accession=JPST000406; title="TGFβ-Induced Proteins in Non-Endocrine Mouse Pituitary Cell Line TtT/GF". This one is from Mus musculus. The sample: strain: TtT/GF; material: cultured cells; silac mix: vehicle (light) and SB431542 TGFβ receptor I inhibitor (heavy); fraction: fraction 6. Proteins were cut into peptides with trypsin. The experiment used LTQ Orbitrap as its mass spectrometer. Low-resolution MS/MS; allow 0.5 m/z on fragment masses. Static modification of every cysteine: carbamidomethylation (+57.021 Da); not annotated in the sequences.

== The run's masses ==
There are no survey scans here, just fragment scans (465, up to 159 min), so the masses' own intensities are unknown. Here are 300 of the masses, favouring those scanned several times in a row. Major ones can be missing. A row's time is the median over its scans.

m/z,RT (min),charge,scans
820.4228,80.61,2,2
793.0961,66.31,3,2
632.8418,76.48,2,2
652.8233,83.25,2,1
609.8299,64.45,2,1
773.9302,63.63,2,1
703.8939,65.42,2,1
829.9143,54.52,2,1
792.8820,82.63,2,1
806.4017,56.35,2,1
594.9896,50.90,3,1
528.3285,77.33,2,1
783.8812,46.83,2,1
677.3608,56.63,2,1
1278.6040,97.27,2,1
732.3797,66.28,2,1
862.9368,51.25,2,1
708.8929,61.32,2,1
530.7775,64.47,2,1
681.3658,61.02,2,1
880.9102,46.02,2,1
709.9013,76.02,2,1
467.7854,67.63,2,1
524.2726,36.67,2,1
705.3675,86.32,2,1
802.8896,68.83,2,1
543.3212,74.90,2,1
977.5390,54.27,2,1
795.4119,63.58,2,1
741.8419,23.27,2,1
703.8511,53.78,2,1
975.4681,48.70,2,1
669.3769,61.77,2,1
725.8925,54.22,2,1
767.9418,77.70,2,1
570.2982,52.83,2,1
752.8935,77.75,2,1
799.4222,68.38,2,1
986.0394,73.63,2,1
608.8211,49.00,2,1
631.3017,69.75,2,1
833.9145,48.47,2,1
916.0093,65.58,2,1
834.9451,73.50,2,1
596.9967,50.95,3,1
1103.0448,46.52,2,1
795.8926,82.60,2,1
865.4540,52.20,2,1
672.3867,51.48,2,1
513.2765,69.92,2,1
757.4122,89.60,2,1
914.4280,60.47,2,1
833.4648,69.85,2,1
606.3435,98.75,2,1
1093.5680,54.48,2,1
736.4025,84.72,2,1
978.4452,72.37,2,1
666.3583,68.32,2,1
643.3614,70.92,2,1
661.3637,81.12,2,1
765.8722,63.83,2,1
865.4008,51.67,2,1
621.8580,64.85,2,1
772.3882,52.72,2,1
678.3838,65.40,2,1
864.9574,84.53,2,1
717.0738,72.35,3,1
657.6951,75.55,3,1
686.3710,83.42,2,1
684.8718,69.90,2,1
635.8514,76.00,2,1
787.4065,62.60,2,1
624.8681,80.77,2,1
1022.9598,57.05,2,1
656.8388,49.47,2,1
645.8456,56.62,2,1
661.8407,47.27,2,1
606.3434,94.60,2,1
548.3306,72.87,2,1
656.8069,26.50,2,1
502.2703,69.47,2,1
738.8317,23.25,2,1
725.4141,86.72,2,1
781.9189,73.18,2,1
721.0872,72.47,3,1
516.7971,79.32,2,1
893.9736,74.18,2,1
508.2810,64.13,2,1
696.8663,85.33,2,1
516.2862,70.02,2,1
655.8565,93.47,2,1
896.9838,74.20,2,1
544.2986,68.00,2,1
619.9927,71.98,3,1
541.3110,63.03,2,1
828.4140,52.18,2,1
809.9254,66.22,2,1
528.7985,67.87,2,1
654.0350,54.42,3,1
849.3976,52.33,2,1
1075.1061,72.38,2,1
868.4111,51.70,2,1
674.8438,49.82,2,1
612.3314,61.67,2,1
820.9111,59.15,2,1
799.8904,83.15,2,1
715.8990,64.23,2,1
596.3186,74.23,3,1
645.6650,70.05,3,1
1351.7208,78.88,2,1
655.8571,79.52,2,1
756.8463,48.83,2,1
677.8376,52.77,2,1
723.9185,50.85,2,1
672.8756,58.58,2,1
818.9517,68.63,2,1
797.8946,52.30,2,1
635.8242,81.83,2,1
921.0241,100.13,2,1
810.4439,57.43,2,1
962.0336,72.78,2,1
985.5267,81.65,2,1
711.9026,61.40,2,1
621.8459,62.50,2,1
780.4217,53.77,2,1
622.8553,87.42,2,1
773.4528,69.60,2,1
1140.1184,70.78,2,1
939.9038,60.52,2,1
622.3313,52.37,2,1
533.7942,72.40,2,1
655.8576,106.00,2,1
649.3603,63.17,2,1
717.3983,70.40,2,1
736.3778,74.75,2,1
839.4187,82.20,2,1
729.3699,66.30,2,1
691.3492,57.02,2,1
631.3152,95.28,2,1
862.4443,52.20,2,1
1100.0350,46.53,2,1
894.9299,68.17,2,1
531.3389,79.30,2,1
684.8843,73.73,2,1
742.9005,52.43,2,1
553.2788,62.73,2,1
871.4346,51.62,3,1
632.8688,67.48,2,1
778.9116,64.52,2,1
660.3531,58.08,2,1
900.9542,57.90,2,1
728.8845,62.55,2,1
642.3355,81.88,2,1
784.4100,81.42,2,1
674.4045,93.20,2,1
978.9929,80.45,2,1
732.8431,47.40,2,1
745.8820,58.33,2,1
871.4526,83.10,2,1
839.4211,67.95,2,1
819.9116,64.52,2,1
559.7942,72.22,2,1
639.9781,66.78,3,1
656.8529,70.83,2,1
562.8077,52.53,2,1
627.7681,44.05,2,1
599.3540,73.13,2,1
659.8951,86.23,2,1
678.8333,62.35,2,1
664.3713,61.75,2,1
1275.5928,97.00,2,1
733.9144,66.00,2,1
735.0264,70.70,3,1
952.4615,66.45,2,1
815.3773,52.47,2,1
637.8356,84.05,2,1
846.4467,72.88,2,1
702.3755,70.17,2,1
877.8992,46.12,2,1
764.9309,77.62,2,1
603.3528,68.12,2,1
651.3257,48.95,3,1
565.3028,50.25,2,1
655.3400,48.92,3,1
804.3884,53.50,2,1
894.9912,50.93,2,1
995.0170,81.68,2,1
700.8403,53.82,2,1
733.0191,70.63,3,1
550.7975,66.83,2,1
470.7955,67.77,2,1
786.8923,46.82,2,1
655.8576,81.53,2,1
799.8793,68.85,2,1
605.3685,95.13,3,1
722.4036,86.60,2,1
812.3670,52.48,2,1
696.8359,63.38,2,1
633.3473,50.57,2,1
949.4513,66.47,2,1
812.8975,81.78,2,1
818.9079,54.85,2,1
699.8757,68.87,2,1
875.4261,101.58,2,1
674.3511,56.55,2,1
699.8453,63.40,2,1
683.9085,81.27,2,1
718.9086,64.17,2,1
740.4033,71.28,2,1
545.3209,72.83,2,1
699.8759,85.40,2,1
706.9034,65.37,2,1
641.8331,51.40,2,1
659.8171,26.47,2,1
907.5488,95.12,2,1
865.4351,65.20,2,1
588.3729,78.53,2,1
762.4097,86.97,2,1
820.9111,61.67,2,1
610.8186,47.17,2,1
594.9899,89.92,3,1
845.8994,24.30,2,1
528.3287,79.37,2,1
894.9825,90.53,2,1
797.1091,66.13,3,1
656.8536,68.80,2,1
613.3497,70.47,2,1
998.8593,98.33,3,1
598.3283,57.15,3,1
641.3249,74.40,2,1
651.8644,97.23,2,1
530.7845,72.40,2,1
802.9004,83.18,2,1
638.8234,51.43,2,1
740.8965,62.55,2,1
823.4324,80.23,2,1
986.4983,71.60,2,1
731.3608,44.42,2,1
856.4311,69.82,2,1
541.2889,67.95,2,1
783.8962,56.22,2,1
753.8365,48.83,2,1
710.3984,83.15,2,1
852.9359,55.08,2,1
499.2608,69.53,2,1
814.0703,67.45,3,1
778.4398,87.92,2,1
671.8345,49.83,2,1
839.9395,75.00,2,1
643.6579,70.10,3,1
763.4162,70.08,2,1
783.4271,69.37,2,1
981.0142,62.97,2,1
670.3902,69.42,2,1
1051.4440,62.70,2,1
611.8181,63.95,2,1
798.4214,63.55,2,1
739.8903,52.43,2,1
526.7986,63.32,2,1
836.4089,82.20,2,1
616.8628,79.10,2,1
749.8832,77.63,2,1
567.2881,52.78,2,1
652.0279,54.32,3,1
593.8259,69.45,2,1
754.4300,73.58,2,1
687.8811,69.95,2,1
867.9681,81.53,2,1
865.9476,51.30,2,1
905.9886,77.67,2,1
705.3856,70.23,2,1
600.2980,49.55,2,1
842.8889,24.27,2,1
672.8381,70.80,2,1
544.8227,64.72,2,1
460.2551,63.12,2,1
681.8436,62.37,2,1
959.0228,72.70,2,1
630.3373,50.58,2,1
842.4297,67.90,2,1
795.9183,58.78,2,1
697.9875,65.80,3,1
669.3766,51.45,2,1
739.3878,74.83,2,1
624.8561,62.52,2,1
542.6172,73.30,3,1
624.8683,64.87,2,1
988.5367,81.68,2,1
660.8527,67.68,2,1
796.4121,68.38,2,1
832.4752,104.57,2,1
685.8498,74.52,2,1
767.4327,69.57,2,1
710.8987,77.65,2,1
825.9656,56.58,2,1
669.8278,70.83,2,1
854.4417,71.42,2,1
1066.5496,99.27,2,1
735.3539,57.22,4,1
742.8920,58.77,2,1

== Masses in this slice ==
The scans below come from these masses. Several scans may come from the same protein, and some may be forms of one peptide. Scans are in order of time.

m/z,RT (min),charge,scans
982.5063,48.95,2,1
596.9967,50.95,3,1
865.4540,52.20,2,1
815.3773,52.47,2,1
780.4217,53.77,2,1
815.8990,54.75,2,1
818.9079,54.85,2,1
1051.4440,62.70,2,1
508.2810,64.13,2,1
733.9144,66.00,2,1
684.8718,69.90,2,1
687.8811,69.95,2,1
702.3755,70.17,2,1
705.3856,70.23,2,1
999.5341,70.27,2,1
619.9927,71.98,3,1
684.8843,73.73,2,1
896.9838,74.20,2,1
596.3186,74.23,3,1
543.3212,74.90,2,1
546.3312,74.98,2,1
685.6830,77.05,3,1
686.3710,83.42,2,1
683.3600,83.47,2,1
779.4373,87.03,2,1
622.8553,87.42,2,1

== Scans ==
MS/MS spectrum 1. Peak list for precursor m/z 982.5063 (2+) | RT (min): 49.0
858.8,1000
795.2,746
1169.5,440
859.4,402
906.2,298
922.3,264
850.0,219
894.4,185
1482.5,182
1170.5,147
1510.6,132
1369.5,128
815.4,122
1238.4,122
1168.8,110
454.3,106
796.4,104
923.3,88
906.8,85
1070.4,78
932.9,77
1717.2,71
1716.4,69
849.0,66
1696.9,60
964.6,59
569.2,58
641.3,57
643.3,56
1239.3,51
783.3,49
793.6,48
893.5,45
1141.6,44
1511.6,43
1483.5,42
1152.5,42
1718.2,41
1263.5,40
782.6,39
Identified fragments: y4 (569.2); y6 +PE (795.2); y7 +V (894.4); y10 +SQE (1238.4); y11 +M (1369.5); y12 +L (1482.5); y14++ +PH (858.8); b9 (1070.4); b10 +V (1169.5); b13 +PED (1510.6); b14 +W (1696.9); b14++ (849.0); b15++ +D (906.2); y14-H2O++ (850.0); b10-NH3 (1152.5); a10 (1141.6); y3 or a4 (454.3); b10 isotope (1170.5); y10 isotope (1239.3); y12 isotope (1483.5); b13 isotope (1511.6)
Peptide matches:
1. IK[+6.0201]PHLMSQEVPEDWDK[+6.0201], near certain, 99%

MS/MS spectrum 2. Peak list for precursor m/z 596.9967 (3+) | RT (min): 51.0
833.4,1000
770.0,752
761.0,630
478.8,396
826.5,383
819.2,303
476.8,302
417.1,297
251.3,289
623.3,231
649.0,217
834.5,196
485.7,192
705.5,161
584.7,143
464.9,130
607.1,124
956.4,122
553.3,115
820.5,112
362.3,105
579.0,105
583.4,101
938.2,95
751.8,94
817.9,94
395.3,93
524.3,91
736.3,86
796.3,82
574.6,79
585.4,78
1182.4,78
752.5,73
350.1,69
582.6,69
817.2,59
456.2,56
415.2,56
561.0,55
Identified fragments: none made
Peptide matches: no peptide assigned

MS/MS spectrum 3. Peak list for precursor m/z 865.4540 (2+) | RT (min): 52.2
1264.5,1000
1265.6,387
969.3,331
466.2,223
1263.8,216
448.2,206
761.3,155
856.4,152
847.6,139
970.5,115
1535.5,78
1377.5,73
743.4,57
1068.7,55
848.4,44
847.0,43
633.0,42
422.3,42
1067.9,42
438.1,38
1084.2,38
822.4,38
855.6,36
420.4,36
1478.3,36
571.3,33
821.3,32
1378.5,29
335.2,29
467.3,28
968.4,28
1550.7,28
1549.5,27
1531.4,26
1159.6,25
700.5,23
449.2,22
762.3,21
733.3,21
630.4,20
Identified fragments: y8 (969.3); y11 +PVV (1264.5); y11++ (633.0); y12 +I (1377.5); y14 +GT (1535.5); b5 (466.2); b8 +PVV (761.3); b12 (1159.6); b15 +FQD (1549.5); b4-H2O (335.2); b5-H2O (448.2); b8-H2O (743.4); a5 (438.1); a8 (733.3); parent-H2O++ (856.4); b5-H2O isotope (449.2); b5 isotope (467.3); b8 isotope (762.3); y8 isotope (970.5); y11 isotope (1265.6); y12 isotope (1378.5); b15 isotope (1550.7)
Peptide matches:
1. HGGTIPVVPTAEFQDR[+6.0201], near certain, 99%

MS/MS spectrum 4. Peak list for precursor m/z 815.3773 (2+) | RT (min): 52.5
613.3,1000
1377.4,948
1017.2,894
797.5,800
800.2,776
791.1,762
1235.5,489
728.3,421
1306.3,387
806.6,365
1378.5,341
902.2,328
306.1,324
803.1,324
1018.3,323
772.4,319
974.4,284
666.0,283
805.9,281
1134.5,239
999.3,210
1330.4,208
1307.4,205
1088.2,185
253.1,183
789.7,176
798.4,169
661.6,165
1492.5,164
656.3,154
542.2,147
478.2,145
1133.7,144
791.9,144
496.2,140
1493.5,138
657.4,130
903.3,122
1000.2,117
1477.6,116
Identified fragments: y5 (542.2); y6 +A (613.3); y7 +D (728.3); y9 +FV (974.4); y10 +C (1134.5); y11 +T (1235.5); y12 +A (1306.3); y13 +A (1377.4); y14 +D (1492.5); b2 +HD (253.1); b5 +AAT (496.2); b6 +C (656.3); b7 +F (803.1); b8 +V (902.2); b9 +D (1017.2); b10 +A (1088.2); b13 +GNA (1330.4); b14 +F (1477.6); b3-H2O (306.1); b5-H2O (478.2); b9-H2O (999.3); parent-H2O++ (806.6); b8 isotope (903.3); b9-H2O isotope (1000.2); b9 isotope (1018.3); y12 isotope (1307.4); y13 isotope (1378.5); y14 isotope (1493.5)
Peptide matches:
1. HDAATCFVDAGNAFK[+6.0201], near certain, 99%

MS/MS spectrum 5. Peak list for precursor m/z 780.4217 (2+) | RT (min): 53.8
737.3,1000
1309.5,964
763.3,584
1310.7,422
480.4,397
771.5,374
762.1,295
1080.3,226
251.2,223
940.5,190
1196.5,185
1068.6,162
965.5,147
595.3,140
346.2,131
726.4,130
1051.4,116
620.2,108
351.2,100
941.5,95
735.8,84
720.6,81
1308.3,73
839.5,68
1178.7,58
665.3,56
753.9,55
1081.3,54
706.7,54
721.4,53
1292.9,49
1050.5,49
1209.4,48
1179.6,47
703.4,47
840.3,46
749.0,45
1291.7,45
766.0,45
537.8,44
Identified fragments: y3 +GLR[+6.0201] (351.2); y4 +E (480.4); y5 +D (595.3); y6 +M (726.4); y7 +L (839.5); y8 +T (940.5); y9 +Q (1068.6); y10 +Q (1196.5); y11 +L (1309.5); b2 +HI (251.2); b5 +LQQ (620.2); b8 +TLM (965.5); b9 +D (1080.3); b10 +E (1209.4); y9-H2O (1050.5); y9-NH3 (1051.4); y10-H2O (1178.7); y11-H2O (1291.7); b3-H2O (346.2); b6-H2O (703.4); parent-H2O++ (771.5); y7 isotope (840.3); y8 isotope (941.5); b9 isotope (1081.3); y11 isotope (1310.7)
Peptide matches:
1. HILQQTLMDEGLR[+6.0201], near certain, 99%

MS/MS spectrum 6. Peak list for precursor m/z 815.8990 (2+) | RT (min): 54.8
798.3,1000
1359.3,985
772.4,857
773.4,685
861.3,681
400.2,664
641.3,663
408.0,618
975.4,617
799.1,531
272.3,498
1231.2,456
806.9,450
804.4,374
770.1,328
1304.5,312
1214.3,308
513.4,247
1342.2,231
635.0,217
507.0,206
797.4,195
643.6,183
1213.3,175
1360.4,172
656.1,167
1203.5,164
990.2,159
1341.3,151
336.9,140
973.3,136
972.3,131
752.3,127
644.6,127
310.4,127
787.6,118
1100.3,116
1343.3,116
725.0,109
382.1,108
Identified fragments: y2 +PR (272.3); y3 +Q (400.2); y4 +I (513.4); y5 +Q (641.3); y6 +Y (804.4); y7 +G (861.3); y8 +N (975.4); y10 +DL (1203.5); y11 +T (1304.5); b5 (656.1); b6 +N (770.1); b8 +GY (990.2); b11 +QIQ (1359.3); y3-H2O (382.1); b6-H2O (752.3); b8-H2O (972.3); b8-NH3 (973.3); b9-H2O (1100.3); b10-H2O (1213.3); b11-H2O (1341.3); parent-H2O++ (806.9); b11 isotope (1360.4)
Peptide matches:
1. YYTDLNGYQIQPR, near certain, 99%

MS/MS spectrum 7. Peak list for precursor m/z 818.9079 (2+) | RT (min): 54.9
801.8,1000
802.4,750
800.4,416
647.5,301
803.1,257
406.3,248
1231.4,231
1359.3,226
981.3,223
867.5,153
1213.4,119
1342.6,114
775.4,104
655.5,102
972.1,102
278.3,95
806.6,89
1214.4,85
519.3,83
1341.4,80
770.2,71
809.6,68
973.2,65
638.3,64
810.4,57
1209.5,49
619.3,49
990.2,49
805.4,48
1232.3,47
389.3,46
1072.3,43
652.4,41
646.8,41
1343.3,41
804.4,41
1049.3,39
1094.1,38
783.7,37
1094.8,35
Against scan 6, this peptide measures about 6.02 Da heavier. Recurring here: that scan's b6, b8 and b11. Shifted by that mass: scan 6's y2 to 278.3, y3 to 406.3, y4 to 519.3, y5 to 647.5, y7 to 867.5.
Identified fragments: y2 +PR[+6.0201] (278.3); y3 +Q (406.3); y4 +I (519.3); y5 +Q (647.5); y7 +GY (867.5); y8 +N (981.3); y9 +L (1094.8); y10 +D (1209.5); b6 (770.2); b8 +GY (990.2); b10 +QI (1231.4); b11 +Q (1359.3); y3-NH3 (389.3); y11-H2O++ (646.8); b5-H2O (638.3); b10-H2O (1213.4); b11-H2O (1341.4); b11-NH3 (1342.6); b10-H2O isotope (1214.4); b10 isotope (1232.3)
Peptide matches:
1. YYTDLNGYQIQPR[+6.0201], near certain, 99%

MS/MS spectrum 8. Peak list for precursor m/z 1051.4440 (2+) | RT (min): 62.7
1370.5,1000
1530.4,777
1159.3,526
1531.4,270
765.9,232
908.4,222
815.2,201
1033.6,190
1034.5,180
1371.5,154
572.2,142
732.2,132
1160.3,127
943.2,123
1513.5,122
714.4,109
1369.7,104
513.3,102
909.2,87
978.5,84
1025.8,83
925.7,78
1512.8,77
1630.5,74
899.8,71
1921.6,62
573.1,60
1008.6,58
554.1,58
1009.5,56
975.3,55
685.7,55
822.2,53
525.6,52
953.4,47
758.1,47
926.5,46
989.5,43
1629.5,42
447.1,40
Identified fragments: y4 (513.3); y6 +NM (758.1); y7 +G (815.2); y8 +C (975.3); y10 +PS (1159.3); y12 +PN (1370.5); y12++ (685.7); y13 +C (1530.4); y13++ (765.9); y14 +V (1629.5); y15++ +W (908.4); b5 (572.2); b6 +C (732.2); b8 +PN (943.2); b17 (1921.6); y13-NH3 (1513.5); b5-H2O (554.1); b5 isotope (573.1); y10 isotope (1160.3); y12 isotope (1371.5); y13 isotope (1531.4)
Peptide matches:
1. NGDWVCPNPSCGNMNFAR[+6.0201], near certain, 99%

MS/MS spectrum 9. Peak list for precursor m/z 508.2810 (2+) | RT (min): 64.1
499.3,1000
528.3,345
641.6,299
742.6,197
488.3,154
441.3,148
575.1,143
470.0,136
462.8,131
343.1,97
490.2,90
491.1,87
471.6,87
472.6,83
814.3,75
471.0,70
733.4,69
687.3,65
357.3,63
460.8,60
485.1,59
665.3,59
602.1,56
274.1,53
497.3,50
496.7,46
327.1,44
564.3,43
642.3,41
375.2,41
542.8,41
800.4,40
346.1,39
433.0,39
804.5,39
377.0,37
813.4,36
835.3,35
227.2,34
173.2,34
Identified fragments: y3 +FLR[+6.0201] (441.3); y4 +S (528.3); y5 +L (641.6); y6 +T (742.6); y7 +A (813.4); b3 +DSA (274.1); b4 +T (375.2); b5 +L (488.3); b6 +S (575.1); b8 +FL (835.3); b4-H2O (357.3); parent-H2O++ (499.3)
Peptide matches:
1. DSATLSFLR[+6.0201], near certain, 99%

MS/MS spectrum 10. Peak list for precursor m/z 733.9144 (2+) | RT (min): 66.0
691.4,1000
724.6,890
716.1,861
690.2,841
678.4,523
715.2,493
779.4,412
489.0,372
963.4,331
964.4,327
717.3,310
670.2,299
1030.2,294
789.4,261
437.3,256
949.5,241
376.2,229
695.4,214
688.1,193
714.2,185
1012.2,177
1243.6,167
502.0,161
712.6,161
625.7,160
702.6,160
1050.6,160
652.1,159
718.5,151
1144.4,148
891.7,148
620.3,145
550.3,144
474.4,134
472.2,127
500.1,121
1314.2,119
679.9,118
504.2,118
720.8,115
Identified fragments: y4 (437.3); y5 +L (550.3); y7 +GA (678.4); y8 +T (779.4); y10 +GL (949.5); y11 +T (1050.6); y13++ +VT (625.7); b7 (688.1); b8 +T (789.4); b12 (1144.4); b13 +V (1243.6); b5-H2O (500.1); b7-H2O (670.2); parent-H2O++ (724.6)
Peptide matches:
1. DTVTTGLTGALNVAK[+6.0201], toss-up, 50%
2. DTVTTGLTGAINVAK[+6.0201], toss-up, 50%
Mass alone cannot separate the I and L versions.

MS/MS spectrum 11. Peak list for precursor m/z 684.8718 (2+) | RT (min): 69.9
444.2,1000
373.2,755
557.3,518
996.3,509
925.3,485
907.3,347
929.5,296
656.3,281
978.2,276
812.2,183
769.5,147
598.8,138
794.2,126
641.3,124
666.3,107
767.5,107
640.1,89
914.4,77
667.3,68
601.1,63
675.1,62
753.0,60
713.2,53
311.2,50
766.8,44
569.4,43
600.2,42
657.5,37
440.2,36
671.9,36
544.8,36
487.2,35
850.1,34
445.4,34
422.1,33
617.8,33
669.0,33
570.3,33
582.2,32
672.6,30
Identified fragments: y3 +PTR (373.2); y4 +A (444.2); y5 +L (557.3); y6 +V (656.3); y7 +L (769.5); y8 +C (929.5); y11++ +GPI (598.8); b5 (440.2); b6 +C (600.2); b7 +L (713.2); b8 +V (812.2); b9 +L (925.3); b10 +A (996.3); b5-H2O (422.1); b6-H2O (582.2); b8-H2O (794.2); b9-H2O (907.3); y6 isotope (657.5)
Peptide matches:
1. GDGPICLVLAPTR, near certain, 99%

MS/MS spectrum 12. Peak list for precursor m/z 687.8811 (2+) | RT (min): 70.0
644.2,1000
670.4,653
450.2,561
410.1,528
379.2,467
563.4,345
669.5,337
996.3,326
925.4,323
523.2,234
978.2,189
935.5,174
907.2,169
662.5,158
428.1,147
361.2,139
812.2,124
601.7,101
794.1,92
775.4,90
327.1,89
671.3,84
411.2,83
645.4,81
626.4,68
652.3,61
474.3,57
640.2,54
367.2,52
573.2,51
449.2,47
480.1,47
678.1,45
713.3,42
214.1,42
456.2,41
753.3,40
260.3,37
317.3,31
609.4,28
Compared with scan 11, this peptide measures about 6.02 Da heavier. The peaks in common include scan 11's b7, b8, b9 and b10. Shifted by that mass: that scan's y3 to 379.2, y4 to 450.2, y5 to 563.4, y6 to 662.5, y7 to 775.4.
Identified fragments: y3 +PTR[+6.0201] (379.2); y4 +A (450.2); y5 +L (563.4); y6 +V (662.5); y7 +L (775.4); y8 +C (935.5); y10++ +PI (573.2); y11++ +G (601.7); b4 (327.1); b7 +ICL (713.3); b8 +V (812.2); b9 +L (925.4); b10 +A (996.3); y3-H2O (361.2); b8-H2O (794.1)
Peptide matches:
1. GDGPICLVLAPTR[+6.0201], near certain, 99%

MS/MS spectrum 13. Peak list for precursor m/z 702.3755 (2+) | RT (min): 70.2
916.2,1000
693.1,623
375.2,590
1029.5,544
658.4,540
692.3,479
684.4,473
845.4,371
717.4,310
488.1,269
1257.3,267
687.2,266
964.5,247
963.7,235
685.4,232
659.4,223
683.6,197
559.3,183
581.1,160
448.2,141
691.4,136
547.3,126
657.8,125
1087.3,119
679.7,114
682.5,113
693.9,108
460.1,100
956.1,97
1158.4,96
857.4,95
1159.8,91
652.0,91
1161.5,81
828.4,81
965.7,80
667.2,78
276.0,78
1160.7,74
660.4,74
Identified fragments: y4 (448.2); y5 +V (547.3); y7 +GI (717.4); y8 +Q (845.4); y9 +A (916.2); y10 +I (1029.5); b2 +CD (276.0); b3 +V (375.2); b4 +I (488.1); b5 +A (559.3); b6 +Q (687.2); b8 +GI (857.4); b10 +VM (1087.3); b11 +A (1158.4); b12 +V (1257.3); y8-NH3 (828.4); a4 (460.1); parent-H2O++ (693.1)
Peptide matches:
1. CDVIAQGIVMAVK, near certain, 99%

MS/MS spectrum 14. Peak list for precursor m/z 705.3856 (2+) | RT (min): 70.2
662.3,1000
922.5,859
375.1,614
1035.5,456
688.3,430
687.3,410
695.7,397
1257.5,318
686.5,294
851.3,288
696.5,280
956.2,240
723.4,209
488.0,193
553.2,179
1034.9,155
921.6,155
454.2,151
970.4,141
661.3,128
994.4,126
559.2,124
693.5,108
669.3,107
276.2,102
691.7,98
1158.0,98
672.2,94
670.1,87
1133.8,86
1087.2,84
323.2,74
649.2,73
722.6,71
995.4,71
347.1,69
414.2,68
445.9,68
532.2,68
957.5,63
Compared with scan 13, this peptide measures about 6.02 Da heavier. Shared peaks include scan 13's b2, b3, b4, b5, b6, b10 and b12. Shifted by that mass: scan 13's y4 to 454.2, y5 to 553.2, y7 to 723.4, y8 to 851.3, y9 to 922.5.
Identified fragments: y3 +AVK[+6.0201] (323.2); y4 +M (454.2); y5 +V (553.2); y7 +GI (723.4); y8 +Q (851.3); y9 +A (922.5); y10 +I (1035.5); b2 +CD (276.2); b3 +V (375.1); b4 +I (488.0); b5 +A (559.2); b6 +Q (687.3); b9 +GIV (956.2); b10 +M (1087.2); b12 +AV (1257.5); y6-NH3 (649.2); b6-H2O (669.3); a3 (347.1)
Peptide matches:
1. CDVIAQGIVMAVK[+6.0201], near certain, 99%

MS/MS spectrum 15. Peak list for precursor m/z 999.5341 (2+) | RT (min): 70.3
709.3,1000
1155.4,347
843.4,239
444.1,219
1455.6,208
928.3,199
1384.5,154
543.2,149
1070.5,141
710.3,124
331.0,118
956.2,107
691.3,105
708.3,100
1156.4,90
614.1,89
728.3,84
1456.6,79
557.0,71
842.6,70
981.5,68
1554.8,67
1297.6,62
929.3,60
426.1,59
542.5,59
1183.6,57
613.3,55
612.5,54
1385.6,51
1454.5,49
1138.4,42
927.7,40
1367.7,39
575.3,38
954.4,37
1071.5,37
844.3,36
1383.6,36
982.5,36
Identified fragments: y5 (728.3); y9 (1183.6); b13 (1383.6)
Peptide matches:
1. MQQVGASLQPETLR[+6.0201]NWK[+6.0201], long shot, 20%
2. QRQQALSAAGTQGPANSRR selected as M+1, long shot, 15%
3. something unlisted, likely, 65%
More than one sequence is compatible with the scan.

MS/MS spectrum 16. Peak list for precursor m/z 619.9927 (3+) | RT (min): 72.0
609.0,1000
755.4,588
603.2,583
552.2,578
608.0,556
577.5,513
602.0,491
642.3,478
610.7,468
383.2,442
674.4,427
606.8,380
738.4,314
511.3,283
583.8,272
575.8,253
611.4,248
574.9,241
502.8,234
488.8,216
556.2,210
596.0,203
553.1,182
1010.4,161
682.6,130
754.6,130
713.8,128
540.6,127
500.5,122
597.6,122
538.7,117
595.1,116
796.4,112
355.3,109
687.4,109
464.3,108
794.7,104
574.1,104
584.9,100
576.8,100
Identified fragments: y3 +DSR[+6.0201] (383.2); y4 +Q (511.3); y5 +M (642.3); y6 +L (755.4); b9++ (502.8); b10++ +V (552.2); b11++ +L (609.0); b12++ +M (674.4); b13++ +Q (738.4)
Peptide matches:
1. HPNIVSLQDVLMQDSR[+6.0201], very likely, 85%
2. something unlisted, long shot, 15%

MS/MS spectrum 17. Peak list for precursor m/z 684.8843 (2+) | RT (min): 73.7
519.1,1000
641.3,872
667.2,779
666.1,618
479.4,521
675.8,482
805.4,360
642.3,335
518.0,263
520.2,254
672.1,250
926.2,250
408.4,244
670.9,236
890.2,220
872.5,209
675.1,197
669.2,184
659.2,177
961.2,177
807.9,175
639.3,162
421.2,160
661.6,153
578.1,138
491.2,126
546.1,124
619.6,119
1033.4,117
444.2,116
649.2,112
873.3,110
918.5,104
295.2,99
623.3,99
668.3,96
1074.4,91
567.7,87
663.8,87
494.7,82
Identified fragments: y2 +NR[+6.0201] (295.2); y3 +L (408.4); y4 +A (479.4); y5 +V (578.1); y7 +LN (805.4); y8 +L (918.5); y9 +D (1033.4); y10++ +T (567.7); b8 (890.2); b9 +A (961.2); b10 +L (1074.4); b5-H2O (546.1); b6-H2O (659.2); parent-H2O++ (675.8)
Peptide matches:
1. YATDLLNVALNR[+6.0201], near certain, 99%

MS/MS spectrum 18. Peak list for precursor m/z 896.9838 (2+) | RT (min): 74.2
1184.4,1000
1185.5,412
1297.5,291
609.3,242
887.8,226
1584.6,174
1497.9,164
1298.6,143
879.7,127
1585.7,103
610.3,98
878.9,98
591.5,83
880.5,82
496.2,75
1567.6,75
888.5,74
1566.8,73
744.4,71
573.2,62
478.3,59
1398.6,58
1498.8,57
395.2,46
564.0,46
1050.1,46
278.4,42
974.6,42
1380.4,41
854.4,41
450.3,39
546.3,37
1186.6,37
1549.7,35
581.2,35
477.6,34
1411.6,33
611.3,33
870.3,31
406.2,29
Identified fragments: y3 +ITR[+6.0201] (395.2); y6 +FSD (744.4); y8 +TE (974.6); y10 +PI (1184.4); y11 +L (1297.5); y13 +SI (1497.9); y14 +S (1584.6); b5 (496.2); b6 +L (609.3); b13 (1398.6); y14-H2O (1566.8); b5-H2O (478.3); b13-H2O (1380.4); a6 (581.2); parent-H2O++ (887.8); b6 isotope (610.3); y10 isotope (1185.5); y11 isotope (1298.6); y13 isotope (1498.8); y14-H2O isotope (1567.6); y14 isotope (1585.7)
Peptide matches:
1. HASSILPITEFSDITR[+6.0201], very likely, 90%

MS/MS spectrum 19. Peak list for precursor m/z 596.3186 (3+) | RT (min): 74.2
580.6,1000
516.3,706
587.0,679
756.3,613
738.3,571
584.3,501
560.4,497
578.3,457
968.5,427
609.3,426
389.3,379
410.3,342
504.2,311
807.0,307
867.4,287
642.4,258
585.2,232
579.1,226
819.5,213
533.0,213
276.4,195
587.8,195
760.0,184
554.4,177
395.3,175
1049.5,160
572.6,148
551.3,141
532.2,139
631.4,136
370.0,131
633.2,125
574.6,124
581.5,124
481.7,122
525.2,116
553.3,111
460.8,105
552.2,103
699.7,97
Against scan 18, this peptide measures about 6.02 Da lighter. Shared peaks include that scan's b6. Shifted by that mass: scan 18's y3 to 389.3, y6 to 738.3, y8 to 968.5.
Identified fragments: y3 +ITR (389.3); y4 +D (504.2); y6 +FS (738.3); y6++ (370.0); y7 +E (867.4); y8 +T (968.5); b6 (609.3); b8 +PI (819.5); b8++ (410.3); b9++ +T (460.8); b10 +E (1049.5); b10++ (525.2); b12++ +FS (642.4); b13++ +D (699.7); b14++ +I (756.3); b15++ +T (807.0); b10-H2O++ (516.3)
Peptide matches:
1. HASSILPITEFSDITR, near certain, 99%

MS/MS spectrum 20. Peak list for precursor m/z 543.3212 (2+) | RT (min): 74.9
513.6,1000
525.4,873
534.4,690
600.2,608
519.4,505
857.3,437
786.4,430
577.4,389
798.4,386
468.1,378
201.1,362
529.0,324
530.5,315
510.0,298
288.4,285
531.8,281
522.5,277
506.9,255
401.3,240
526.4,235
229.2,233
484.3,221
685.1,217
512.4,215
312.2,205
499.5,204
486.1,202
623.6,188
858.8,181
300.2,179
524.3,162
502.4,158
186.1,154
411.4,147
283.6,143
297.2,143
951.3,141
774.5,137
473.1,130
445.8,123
Identified fragments: y2 +LR (288.4); y3 +L (401.3); y5 +QA (600.2); y7 +SV (786.4); y8 +A (857.3); b2 +DL (229.2); b3 +A (300.2); b7 (685.1); b8 +L (798.4); a2 (201.1); b5 or y9++ (486.1); parent-H2O++ (534.4)
Peptide matches:
1. DLASVQALLR, very likely, 95%

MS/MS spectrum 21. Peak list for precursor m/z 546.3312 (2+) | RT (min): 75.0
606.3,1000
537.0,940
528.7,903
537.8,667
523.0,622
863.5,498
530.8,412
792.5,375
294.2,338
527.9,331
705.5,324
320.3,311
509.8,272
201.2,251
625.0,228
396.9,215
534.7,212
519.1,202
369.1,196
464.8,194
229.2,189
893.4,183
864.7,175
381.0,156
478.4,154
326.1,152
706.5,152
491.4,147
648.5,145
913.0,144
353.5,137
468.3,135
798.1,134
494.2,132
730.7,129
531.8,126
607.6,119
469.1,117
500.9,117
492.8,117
Against scan 20, the neutral mass is about 6.02 Da heavier. Recurring here: scan 20's b2. Shifted by that mass: scan 20's y2 to 294.2, y5 to 606.3, y7 to 792.5, y8 to 863.5.
Identified fragments: y2 +LR[+6.0201] (294.2); y4 +AL (478.4); y5 +Q (606.3); y6 +V (705.5); y6++ (353.5); y7 +S (792.5); y7++ (396.9); y8 +A (863.5); b2 +DL (229.2); b4-H2O (369.1); b5-H2O (468.3); a2 (201.2); parent-H2O++ (537.0); y6 isotope (706.5)
Peptide matches:
1. DLASVQALLR[+6.0201], near certain, 99%

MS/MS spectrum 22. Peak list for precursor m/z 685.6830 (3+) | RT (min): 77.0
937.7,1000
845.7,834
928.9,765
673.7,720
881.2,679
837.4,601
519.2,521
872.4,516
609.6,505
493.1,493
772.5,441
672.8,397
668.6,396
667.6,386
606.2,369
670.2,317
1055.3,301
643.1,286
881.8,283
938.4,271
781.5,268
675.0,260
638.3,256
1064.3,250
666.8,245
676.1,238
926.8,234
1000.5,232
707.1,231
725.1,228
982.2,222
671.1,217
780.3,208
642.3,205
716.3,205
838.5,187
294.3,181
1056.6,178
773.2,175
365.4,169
Identified fragments: y2 +LR[+6.0201] (294.3); y4 +QA (493.1); y5 +I (606.2); y7 +SS (780.3); y8 +G (837.4); y9 +Y (1000.5); b10 (1055.3); b11++ +Y (609.6); b12++ +G (638.3); b14++ +SS (725.1); b16++ +IQ (845.7); b17++ +A (881.2); b18++ +L (937.7); b10-H2O++ (519.2); b13-H2O++ (672.8); b14-H2O++ (716.3); b17-H2O++ (872.4); b18-H2O++ (928.9); y8 isotope (838.5)
Peptide matches:
1. HEALMSDLSAYGSSIQALR[+6.0201], very likely, 90%

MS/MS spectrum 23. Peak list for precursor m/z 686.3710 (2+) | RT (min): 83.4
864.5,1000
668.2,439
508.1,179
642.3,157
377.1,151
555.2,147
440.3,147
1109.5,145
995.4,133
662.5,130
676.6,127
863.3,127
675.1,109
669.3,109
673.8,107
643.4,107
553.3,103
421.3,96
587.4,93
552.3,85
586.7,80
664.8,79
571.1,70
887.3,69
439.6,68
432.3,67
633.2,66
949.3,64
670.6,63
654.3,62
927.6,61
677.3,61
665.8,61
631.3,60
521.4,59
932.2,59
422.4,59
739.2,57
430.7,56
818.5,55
Identified fragments: y4 (440.3); y5 +I (553.3); y6 +T (654.3); y8 +PL (864.5); y9 +M (995.4); y10 +N (1109.5); y10++ (555.2); b3 +DFN (377.1); b4 +M (508.1); b8 (932.2); parent-H2O++ (677.3)
Peptide matches:
1. DFNMPLTISSLK[+6.0201], near certain, 99%

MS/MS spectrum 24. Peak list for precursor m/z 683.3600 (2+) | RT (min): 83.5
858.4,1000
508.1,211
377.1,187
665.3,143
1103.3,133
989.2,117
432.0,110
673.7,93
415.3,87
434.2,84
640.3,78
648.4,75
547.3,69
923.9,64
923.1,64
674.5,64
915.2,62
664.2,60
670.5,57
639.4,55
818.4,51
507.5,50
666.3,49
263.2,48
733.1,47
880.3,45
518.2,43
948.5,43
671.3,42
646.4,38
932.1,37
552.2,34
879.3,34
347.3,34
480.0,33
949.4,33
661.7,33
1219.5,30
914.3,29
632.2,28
Against scan 23, this peptide measures about 6.02 Da lighter. The peaks in common include that scan's b3 and b4. Moved by the same mass, divided by the ion's charge: that scan's y4 to 434.2, y5 to 547.3, y6 to 648.4, y8 to 858.4, y10++ to 552.2.
Identified fragments: y3 +SLK (347.3); y4 +S (434.2); y5 +I (547.3); y6 +T (648.4); y8 +PL (858.4); y10++ +NM (552.2); b2 +DF (263.2); b3 +N (377.1); b4 +M (508.1); b11 (1219.5)
Peptide matches:
1. DFNMPLTISSLK, near certain, 99%

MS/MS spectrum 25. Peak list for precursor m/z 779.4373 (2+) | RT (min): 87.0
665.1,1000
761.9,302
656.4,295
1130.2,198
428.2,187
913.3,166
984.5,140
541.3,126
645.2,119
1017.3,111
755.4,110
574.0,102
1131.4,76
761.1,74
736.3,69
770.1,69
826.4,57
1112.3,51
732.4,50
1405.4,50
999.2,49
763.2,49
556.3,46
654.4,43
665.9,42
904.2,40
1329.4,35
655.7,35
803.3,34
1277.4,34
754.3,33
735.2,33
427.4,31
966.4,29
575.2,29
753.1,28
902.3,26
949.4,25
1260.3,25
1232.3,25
Identified fragments: y3 +FQK[+6.0201] (428.2); y4 +L (541.3); y5 +L (654.4); y6 +T (755.4); y7 +A (826.4); y8 +S (913.3); y9 +A (984.5); y12 +PTF (1329.4); y12++ (665.1); b5 (574.0); b6 +A (645.2); b7 +S (732.4); b8 +A (803.3); b9 +T (904.2); b10 +L (1017.3); b11 +L (1130.2); b12 +F (1277.4); b13 +Q (1405.4); y9-H2O (966.4); y12-H2O++ (656.4); b5-H2O (556.3); b10-H2O (999.2); b5 isotope (575.2)
Peptide matches:
1. LDPTFASATLLFQK[+6.0201], near certain, 99%

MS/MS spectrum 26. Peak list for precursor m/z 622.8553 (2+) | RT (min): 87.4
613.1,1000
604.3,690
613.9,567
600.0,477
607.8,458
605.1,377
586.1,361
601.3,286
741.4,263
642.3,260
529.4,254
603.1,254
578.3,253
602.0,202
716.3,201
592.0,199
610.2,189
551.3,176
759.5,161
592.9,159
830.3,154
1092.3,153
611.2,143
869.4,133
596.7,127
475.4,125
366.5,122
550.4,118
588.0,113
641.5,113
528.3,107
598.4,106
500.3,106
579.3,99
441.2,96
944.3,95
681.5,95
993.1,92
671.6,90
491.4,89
Identified fragments: y4 (529.4); y5 +I (642.3); y6 +V (741.4); y7 +Q (869.4); b5 (603.1); b6 +I (716.3); b9 +YNV (1092.3)
Peptide matches:
1. DLFQVIYNVK[+6.0201], near certain, 99%

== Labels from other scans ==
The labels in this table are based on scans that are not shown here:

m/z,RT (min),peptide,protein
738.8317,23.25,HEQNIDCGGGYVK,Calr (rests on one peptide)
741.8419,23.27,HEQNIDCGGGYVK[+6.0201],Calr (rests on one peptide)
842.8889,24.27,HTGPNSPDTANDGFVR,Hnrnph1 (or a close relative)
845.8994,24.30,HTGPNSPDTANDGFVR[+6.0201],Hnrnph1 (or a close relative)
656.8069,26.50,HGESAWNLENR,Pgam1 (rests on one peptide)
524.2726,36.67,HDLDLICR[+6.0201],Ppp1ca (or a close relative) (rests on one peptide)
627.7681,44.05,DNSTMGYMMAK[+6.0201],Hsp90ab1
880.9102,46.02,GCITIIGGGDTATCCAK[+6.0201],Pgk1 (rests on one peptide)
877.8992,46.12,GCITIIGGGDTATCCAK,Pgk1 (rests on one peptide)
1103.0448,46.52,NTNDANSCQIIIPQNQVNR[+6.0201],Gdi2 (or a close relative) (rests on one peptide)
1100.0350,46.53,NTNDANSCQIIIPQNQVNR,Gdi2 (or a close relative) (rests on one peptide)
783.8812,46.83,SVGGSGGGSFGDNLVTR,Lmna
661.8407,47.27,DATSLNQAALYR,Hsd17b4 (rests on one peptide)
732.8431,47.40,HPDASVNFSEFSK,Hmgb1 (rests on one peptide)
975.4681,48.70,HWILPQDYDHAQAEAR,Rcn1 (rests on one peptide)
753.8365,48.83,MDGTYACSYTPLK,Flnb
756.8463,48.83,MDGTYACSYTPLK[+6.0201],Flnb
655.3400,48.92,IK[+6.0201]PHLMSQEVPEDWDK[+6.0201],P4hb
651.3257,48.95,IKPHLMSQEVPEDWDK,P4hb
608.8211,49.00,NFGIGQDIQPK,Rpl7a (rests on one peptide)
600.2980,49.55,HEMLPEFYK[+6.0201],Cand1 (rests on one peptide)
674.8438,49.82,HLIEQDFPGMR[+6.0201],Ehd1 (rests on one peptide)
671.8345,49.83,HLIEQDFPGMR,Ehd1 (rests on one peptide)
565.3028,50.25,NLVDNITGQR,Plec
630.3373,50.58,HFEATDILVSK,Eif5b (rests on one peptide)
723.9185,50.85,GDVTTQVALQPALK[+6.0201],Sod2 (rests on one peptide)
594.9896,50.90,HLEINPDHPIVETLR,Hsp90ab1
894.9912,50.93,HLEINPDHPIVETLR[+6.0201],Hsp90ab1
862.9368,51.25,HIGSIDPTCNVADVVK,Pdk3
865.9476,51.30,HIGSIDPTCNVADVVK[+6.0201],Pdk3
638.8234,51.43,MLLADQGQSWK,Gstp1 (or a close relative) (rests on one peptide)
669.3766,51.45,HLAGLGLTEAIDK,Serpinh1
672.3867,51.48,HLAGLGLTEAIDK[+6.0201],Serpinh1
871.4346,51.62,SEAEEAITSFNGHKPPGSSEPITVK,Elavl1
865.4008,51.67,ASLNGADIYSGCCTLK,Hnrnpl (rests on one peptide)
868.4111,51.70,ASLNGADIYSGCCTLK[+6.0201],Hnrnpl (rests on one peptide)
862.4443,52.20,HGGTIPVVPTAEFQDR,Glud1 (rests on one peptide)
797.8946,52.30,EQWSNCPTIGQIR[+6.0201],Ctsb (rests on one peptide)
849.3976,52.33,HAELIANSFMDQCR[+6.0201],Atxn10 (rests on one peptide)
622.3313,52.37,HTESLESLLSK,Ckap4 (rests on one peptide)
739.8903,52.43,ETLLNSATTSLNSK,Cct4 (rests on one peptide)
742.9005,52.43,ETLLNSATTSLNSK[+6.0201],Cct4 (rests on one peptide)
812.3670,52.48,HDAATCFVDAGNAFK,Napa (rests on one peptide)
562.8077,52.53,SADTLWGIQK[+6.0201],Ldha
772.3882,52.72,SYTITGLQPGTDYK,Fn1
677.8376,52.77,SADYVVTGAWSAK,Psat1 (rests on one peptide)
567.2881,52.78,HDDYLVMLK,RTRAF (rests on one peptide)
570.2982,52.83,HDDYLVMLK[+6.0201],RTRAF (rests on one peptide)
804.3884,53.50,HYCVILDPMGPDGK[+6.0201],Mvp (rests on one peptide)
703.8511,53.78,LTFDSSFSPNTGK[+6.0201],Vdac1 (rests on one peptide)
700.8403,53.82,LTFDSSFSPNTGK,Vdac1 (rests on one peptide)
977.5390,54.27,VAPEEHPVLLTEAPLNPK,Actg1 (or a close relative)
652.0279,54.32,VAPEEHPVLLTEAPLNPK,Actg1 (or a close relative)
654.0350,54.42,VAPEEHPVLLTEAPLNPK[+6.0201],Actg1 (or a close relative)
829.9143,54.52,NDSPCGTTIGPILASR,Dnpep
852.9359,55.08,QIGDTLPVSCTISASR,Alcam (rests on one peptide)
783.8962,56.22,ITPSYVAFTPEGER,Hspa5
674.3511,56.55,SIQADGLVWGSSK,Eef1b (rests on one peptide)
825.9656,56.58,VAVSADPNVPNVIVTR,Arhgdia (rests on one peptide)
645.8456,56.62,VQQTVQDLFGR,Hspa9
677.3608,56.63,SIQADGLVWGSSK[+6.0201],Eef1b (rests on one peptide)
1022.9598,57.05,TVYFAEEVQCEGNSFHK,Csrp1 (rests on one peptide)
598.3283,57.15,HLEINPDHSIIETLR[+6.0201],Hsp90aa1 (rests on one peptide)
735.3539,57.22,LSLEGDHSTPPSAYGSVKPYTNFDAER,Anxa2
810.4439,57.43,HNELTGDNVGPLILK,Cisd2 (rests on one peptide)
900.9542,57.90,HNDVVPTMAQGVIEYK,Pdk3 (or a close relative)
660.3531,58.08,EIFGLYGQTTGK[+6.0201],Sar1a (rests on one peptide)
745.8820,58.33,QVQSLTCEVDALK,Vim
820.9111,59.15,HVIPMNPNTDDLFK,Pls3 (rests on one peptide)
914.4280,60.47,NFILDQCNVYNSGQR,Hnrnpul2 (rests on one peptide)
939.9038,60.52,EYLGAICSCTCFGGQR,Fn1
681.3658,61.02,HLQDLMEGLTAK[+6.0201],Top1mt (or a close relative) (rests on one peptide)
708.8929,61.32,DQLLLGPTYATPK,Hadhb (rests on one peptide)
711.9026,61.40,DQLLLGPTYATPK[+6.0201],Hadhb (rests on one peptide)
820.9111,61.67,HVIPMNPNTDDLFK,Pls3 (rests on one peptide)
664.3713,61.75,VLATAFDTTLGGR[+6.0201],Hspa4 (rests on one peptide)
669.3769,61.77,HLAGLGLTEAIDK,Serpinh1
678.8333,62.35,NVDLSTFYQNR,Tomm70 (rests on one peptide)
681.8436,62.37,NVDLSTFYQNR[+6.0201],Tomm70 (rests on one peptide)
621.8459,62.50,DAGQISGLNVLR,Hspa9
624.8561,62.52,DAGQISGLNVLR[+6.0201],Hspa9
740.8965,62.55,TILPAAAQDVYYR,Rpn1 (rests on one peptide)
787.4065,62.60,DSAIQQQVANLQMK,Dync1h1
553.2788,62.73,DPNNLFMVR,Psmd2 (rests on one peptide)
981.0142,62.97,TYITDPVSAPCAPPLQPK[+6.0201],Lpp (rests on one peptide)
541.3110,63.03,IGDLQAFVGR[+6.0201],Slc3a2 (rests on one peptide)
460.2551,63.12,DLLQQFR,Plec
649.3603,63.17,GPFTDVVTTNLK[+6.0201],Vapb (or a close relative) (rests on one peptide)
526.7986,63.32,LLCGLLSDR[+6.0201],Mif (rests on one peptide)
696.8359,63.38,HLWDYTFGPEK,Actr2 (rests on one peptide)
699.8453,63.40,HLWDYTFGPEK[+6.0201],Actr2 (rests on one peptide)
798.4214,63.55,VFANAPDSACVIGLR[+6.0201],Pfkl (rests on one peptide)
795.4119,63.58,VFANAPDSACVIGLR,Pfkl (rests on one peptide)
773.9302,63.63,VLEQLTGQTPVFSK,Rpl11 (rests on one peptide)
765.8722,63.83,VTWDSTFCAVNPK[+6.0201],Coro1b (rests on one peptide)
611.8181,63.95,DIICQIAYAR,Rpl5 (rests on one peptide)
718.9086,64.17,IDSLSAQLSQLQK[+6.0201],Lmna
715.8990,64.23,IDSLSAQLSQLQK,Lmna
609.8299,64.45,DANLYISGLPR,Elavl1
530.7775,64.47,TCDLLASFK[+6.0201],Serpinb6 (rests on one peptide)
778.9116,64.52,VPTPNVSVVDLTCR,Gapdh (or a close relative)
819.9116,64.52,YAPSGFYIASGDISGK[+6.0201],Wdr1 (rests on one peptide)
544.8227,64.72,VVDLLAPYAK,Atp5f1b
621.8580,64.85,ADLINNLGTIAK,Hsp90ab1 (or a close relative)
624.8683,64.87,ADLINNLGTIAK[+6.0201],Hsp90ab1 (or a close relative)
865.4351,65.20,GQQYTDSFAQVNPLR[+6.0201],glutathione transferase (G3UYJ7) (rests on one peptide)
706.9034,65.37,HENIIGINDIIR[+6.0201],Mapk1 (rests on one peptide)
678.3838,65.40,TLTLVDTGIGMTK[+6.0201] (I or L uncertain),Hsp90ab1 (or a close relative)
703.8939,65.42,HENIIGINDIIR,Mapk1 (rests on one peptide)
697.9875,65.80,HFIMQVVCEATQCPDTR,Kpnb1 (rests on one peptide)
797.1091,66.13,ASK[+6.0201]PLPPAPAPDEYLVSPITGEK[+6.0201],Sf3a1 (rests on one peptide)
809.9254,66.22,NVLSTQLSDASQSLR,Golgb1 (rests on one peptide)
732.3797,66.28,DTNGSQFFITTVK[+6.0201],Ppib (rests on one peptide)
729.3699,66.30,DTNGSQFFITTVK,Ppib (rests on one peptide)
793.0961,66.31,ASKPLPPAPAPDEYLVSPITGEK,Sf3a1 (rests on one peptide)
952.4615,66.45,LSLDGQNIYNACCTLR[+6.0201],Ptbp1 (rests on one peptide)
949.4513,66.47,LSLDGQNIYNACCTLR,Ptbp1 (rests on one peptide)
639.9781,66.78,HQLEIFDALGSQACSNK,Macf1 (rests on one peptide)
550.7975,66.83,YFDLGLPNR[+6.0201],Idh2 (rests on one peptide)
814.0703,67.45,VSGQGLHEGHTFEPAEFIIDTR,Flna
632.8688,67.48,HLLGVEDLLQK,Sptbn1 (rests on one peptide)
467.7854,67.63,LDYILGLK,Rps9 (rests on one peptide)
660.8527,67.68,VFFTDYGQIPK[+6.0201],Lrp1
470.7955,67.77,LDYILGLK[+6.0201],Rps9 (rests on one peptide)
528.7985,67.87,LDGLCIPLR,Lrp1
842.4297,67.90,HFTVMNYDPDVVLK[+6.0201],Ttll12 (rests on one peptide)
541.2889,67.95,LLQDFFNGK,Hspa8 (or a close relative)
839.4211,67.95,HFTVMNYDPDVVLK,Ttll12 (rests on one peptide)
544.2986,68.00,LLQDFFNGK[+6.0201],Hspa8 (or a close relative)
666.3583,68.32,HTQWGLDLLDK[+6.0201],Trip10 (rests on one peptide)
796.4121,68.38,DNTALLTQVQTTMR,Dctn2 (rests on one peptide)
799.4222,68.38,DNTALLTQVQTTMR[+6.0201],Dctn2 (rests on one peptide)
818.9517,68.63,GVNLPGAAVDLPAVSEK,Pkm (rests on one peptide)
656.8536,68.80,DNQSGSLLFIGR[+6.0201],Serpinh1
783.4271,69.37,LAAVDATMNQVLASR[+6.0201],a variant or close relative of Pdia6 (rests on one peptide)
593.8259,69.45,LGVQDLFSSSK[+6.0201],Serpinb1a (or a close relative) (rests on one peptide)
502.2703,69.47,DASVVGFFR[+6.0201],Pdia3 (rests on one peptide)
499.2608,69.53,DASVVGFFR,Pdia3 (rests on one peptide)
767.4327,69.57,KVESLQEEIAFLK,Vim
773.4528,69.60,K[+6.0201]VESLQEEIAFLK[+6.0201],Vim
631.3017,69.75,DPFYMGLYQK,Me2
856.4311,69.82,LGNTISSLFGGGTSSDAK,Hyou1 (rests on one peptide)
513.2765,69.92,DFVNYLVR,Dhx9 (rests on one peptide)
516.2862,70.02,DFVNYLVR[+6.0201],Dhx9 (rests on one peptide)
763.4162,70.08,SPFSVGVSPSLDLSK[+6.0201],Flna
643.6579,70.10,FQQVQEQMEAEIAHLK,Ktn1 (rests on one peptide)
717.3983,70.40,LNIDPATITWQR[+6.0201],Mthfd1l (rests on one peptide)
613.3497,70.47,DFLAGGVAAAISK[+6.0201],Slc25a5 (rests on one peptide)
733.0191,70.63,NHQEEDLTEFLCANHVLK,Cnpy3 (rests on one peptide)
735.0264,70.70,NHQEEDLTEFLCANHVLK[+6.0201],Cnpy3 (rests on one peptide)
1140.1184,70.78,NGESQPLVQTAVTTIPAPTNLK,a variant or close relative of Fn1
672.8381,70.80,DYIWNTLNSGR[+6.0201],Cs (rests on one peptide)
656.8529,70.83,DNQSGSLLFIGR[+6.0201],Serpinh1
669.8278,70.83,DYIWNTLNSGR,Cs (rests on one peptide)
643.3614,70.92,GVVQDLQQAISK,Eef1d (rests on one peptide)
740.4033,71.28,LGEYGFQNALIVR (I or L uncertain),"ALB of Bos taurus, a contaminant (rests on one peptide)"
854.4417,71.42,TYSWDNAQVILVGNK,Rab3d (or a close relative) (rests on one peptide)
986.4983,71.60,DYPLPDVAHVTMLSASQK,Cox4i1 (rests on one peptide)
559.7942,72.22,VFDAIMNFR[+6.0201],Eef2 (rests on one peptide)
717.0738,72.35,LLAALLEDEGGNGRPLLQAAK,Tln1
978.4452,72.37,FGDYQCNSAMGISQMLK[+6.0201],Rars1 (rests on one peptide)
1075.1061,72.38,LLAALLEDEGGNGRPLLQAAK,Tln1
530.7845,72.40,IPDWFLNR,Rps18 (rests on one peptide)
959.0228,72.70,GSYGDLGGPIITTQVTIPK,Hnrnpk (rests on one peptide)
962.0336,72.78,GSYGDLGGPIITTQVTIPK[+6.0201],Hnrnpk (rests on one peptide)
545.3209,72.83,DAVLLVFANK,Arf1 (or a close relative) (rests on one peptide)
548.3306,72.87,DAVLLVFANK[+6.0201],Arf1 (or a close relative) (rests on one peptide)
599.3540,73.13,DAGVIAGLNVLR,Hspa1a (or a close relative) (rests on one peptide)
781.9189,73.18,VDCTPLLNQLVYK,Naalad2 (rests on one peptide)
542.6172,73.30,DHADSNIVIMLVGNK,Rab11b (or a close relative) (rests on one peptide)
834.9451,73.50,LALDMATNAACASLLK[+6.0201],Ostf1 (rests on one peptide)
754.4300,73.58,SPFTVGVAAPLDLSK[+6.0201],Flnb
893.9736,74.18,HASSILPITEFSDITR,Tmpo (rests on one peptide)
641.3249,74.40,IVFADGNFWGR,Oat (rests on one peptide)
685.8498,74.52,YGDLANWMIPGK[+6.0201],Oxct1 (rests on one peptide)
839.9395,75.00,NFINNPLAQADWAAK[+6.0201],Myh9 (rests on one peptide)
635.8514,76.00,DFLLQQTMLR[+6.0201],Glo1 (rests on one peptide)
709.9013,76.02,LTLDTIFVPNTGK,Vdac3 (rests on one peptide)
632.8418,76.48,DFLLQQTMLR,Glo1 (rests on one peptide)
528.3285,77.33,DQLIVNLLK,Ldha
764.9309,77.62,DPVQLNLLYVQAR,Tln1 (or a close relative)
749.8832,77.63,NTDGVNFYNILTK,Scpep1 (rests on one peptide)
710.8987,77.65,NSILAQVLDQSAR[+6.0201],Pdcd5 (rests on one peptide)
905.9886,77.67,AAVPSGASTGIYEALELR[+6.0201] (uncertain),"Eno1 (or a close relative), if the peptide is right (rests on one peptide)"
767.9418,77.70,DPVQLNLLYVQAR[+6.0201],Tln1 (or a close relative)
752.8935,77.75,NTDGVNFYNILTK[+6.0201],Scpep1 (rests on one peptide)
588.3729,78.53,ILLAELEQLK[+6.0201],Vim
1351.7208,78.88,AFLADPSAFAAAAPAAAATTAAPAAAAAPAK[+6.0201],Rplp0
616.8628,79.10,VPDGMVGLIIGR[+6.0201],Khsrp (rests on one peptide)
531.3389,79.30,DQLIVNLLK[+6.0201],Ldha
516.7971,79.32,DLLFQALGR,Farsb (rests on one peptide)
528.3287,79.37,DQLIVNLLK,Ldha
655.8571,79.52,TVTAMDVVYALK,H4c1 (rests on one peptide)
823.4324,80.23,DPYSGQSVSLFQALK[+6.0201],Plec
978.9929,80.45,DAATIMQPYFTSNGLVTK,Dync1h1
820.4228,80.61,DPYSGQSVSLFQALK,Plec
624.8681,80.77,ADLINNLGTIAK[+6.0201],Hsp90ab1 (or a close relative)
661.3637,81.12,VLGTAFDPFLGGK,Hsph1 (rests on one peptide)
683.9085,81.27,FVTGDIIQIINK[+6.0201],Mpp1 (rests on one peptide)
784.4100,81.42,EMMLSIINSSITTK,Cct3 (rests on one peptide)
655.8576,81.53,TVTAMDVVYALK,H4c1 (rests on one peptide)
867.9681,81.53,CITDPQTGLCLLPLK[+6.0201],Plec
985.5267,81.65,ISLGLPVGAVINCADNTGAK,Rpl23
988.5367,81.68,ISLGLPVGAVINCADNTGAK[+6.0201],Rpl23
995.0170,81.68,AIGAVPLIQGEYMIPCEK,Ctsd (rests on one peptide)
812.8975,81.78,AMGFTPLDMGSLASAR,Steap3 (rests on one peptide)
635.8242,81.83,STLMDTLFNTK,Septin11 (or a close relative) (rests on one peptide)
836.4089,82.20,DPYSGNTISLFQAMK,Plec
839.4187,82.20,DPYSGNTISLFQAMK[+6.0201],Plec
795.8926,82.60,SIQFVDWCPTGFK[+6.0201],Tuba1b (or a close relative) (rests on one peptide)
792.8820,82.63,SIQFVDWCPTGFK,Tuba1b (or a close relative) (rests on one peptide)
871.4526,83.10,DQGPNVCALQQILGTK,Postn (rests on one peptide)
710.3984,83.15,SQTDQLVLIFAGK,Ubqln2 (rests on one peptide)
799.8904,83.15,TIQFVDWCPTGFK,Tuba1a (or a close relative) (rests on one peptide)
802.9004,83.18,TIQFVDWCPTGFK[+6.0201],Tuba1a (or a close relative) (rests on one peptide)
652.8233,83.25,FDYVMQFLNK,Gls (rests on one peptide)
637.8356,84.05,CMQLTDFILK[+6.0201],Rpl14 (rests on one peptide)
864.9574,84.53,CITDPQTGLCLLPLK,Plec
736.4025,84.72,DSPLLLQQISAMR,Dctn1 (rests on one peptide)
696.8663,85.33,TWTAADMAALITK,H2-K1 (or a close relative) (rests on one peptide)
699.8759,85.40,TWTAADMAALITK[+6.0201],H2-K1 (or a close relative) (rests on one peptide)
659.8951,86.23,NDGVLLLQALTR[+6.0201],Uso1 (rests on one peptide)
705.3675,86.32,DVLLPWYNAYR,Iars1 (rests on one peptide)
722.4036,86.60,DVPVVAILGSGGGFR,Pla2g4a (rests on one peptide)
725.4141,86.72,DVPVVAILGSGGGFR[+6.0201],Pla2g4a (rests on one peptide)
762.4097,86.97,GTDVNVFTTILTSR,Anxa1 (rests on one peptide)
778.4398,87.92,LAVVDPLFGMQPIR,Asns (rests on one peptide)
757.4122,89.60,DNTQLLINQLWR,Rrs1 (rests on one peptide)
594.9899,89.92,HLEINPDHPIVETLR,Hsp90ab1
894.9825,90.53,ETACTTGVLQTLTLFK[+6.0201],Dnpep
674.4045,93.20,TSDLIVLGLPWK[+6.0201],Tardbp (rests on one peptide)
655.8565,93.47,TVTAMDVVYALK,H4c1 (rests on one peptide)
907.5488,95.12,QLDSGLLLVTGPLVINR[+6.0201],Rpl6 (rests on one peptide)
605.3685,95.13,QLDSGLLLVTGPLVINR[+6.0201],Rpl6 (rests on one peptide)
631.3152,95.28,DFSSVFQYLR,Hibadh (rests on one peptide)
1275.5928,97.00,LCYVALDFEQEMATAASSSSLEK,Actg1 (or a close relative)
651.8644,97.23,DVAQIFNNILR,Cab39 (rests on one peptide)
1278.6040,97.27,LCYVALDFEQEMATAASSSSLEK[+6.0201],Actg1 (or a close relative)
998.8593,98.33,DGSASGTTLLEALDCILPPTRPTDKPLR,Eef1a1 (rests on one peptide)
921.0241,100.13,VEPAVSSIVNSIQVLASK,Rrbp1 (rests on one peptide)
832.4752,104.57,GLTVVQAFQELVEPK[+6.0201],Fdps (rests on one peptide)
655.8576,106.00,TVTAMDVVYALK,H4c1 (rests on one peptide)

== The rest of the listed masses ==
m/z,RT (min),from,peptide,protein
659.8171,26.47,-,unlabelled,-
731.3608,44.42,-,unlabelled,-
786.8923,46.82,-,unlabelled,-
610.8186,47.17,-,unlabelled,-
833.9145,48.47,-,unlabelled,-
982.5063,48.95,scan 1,IK[+6.0201]PHLMSQEVPEDWDK[+6.0201],P4hb
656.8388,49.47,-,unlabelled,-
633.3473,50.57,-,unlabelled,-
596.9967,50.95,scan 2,unlabelled,-
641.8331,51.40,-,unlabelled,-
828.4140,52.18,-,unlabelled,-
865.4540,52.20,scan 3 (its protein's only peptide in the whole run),HGGTIPVVPTAEFQDR[+6.0201],Glud1 (rests on one peptide)
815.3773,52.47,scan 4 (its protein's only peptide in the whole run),HDAATCFVDAGNAFK[+6.0201],Napa (rests on one peptide)
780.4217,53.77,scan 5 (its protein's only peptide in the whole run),HILQQTLMDEGLR[+6.0201],Nab2 (rests on one peptide)
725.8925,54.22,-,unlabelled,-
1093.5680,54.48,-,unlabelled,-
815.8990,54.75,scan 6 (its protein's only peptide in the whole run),YYTDLNGYQIQPR,Man2a1 (rests on one peptide)
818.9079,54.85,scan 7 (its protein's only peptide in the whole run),YYTDLNGYQIQPR[+6.0201],Man2a1 (rests on one peptide)
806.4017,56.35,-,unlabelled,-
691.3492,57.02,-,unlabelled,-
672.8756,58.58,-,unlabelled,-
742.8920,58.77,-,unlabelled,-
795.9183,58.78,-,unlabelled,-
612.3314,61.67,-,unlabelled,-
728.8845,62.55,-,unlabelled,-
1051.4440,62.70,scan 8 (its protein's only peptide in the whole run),NGDWVCPNPSCGNMNFAR[+6.0201],Taf15 (rests on one peptide)
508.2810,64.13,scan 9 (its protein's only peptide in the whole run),DSATLSFLR[+6.0201],Ugt1a6 (rests on one peptide)
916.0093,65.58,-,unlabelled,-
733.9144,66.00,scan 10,DTVTTGLTGALNVAK[+6.0201] (I or L uncertain),Plin4
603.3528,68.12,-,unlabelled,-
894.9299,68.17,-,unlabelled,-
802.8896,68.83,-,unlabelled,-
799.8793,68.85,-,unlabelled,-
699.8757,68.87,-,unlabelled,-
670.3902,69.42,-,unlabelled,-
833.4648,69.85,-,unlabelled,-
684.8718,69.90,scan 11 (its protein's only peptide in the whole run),GDGPICLVLAPTR,Ddx17 (or a close relative) (rests on one peptide)
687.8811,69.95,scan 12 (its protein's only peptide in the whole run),GDGPICLVLAPTR[+6.0201],Ddx17 (or a close relative) (rests on one peptide)
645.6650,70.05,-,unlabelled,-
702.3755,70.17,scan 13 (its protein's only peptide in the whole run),CDVIAQGIVMAVK,Sucla2 (rests on one peptide)
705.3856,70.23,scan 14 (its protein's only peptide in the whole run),CDVIAQGIVMAVK[+6.0201],Sucla2 (rests on one peptide)
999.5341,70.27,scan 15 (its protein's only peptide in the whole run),MQQVGASLQPETLR[+6.0201]NWK[+6.0201] (only a guess),"Serpina3f, if the peptide is right (rests on one peptide)"
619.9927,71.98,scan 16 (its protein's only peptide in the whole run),HPNIVSLQDVLMQDSR[+6.0201],Cdk1 (rests on one peptide)
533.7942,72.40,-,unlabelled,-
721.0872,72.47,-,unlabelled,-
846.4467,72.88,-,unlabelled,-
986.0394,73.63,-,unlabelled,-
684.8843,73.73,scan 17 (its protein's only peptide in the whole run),YATDLLNVALNR[+6.0201],Hsd17b7 (rests on one peptide)
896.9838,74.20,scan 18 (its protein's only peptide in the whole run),HASSILPITEFSDITR[+6.0201],Tmpo (rests on one peptide)
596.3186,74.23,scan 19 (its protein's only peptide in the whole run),HASSILPITEFSDITR,Tmpo (rests on one peptide)
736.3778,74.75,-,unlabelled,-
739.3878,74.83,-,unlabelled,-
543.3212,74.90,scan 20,DLASVQALLR,Sptan1
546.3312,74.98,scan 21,DLASVQALLR[+6.0201],Sptan1
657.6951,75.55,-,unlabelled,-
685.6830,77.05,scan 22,HEALMSDLSAYGSSIQALR[+6.0201],Sptan1
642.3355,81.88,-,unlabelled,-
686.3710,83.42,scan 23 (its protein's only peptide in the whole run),DFNMPLTISSLK[+6.0201],Pdlim5 (rests on one peptide)
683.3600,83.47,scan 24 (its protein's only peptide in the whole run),DFNMPLTISSLK,Pdlim5 (rests on one peptide)
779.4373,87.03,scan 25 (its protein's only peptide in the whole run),LDPTFASATLLFQK[+6.0201],Xdh (rests on one peptide)
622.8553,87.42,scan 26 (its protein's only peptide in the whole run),DLFQVIYNVK[+6.0201],Dab2 (rests on one peptide)
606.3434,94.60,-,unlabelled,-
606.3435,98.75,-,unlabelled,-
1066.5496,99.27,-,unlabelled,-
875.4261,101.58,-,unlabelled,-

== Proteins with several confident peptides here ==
- Scans 20, 21 and 22: 2 peptides of Spectrin alpha chain, non-erythrocytic 1 (Sptan1, P16546). These scans cover residues 286-295 and 932-950 of its 2472 residues.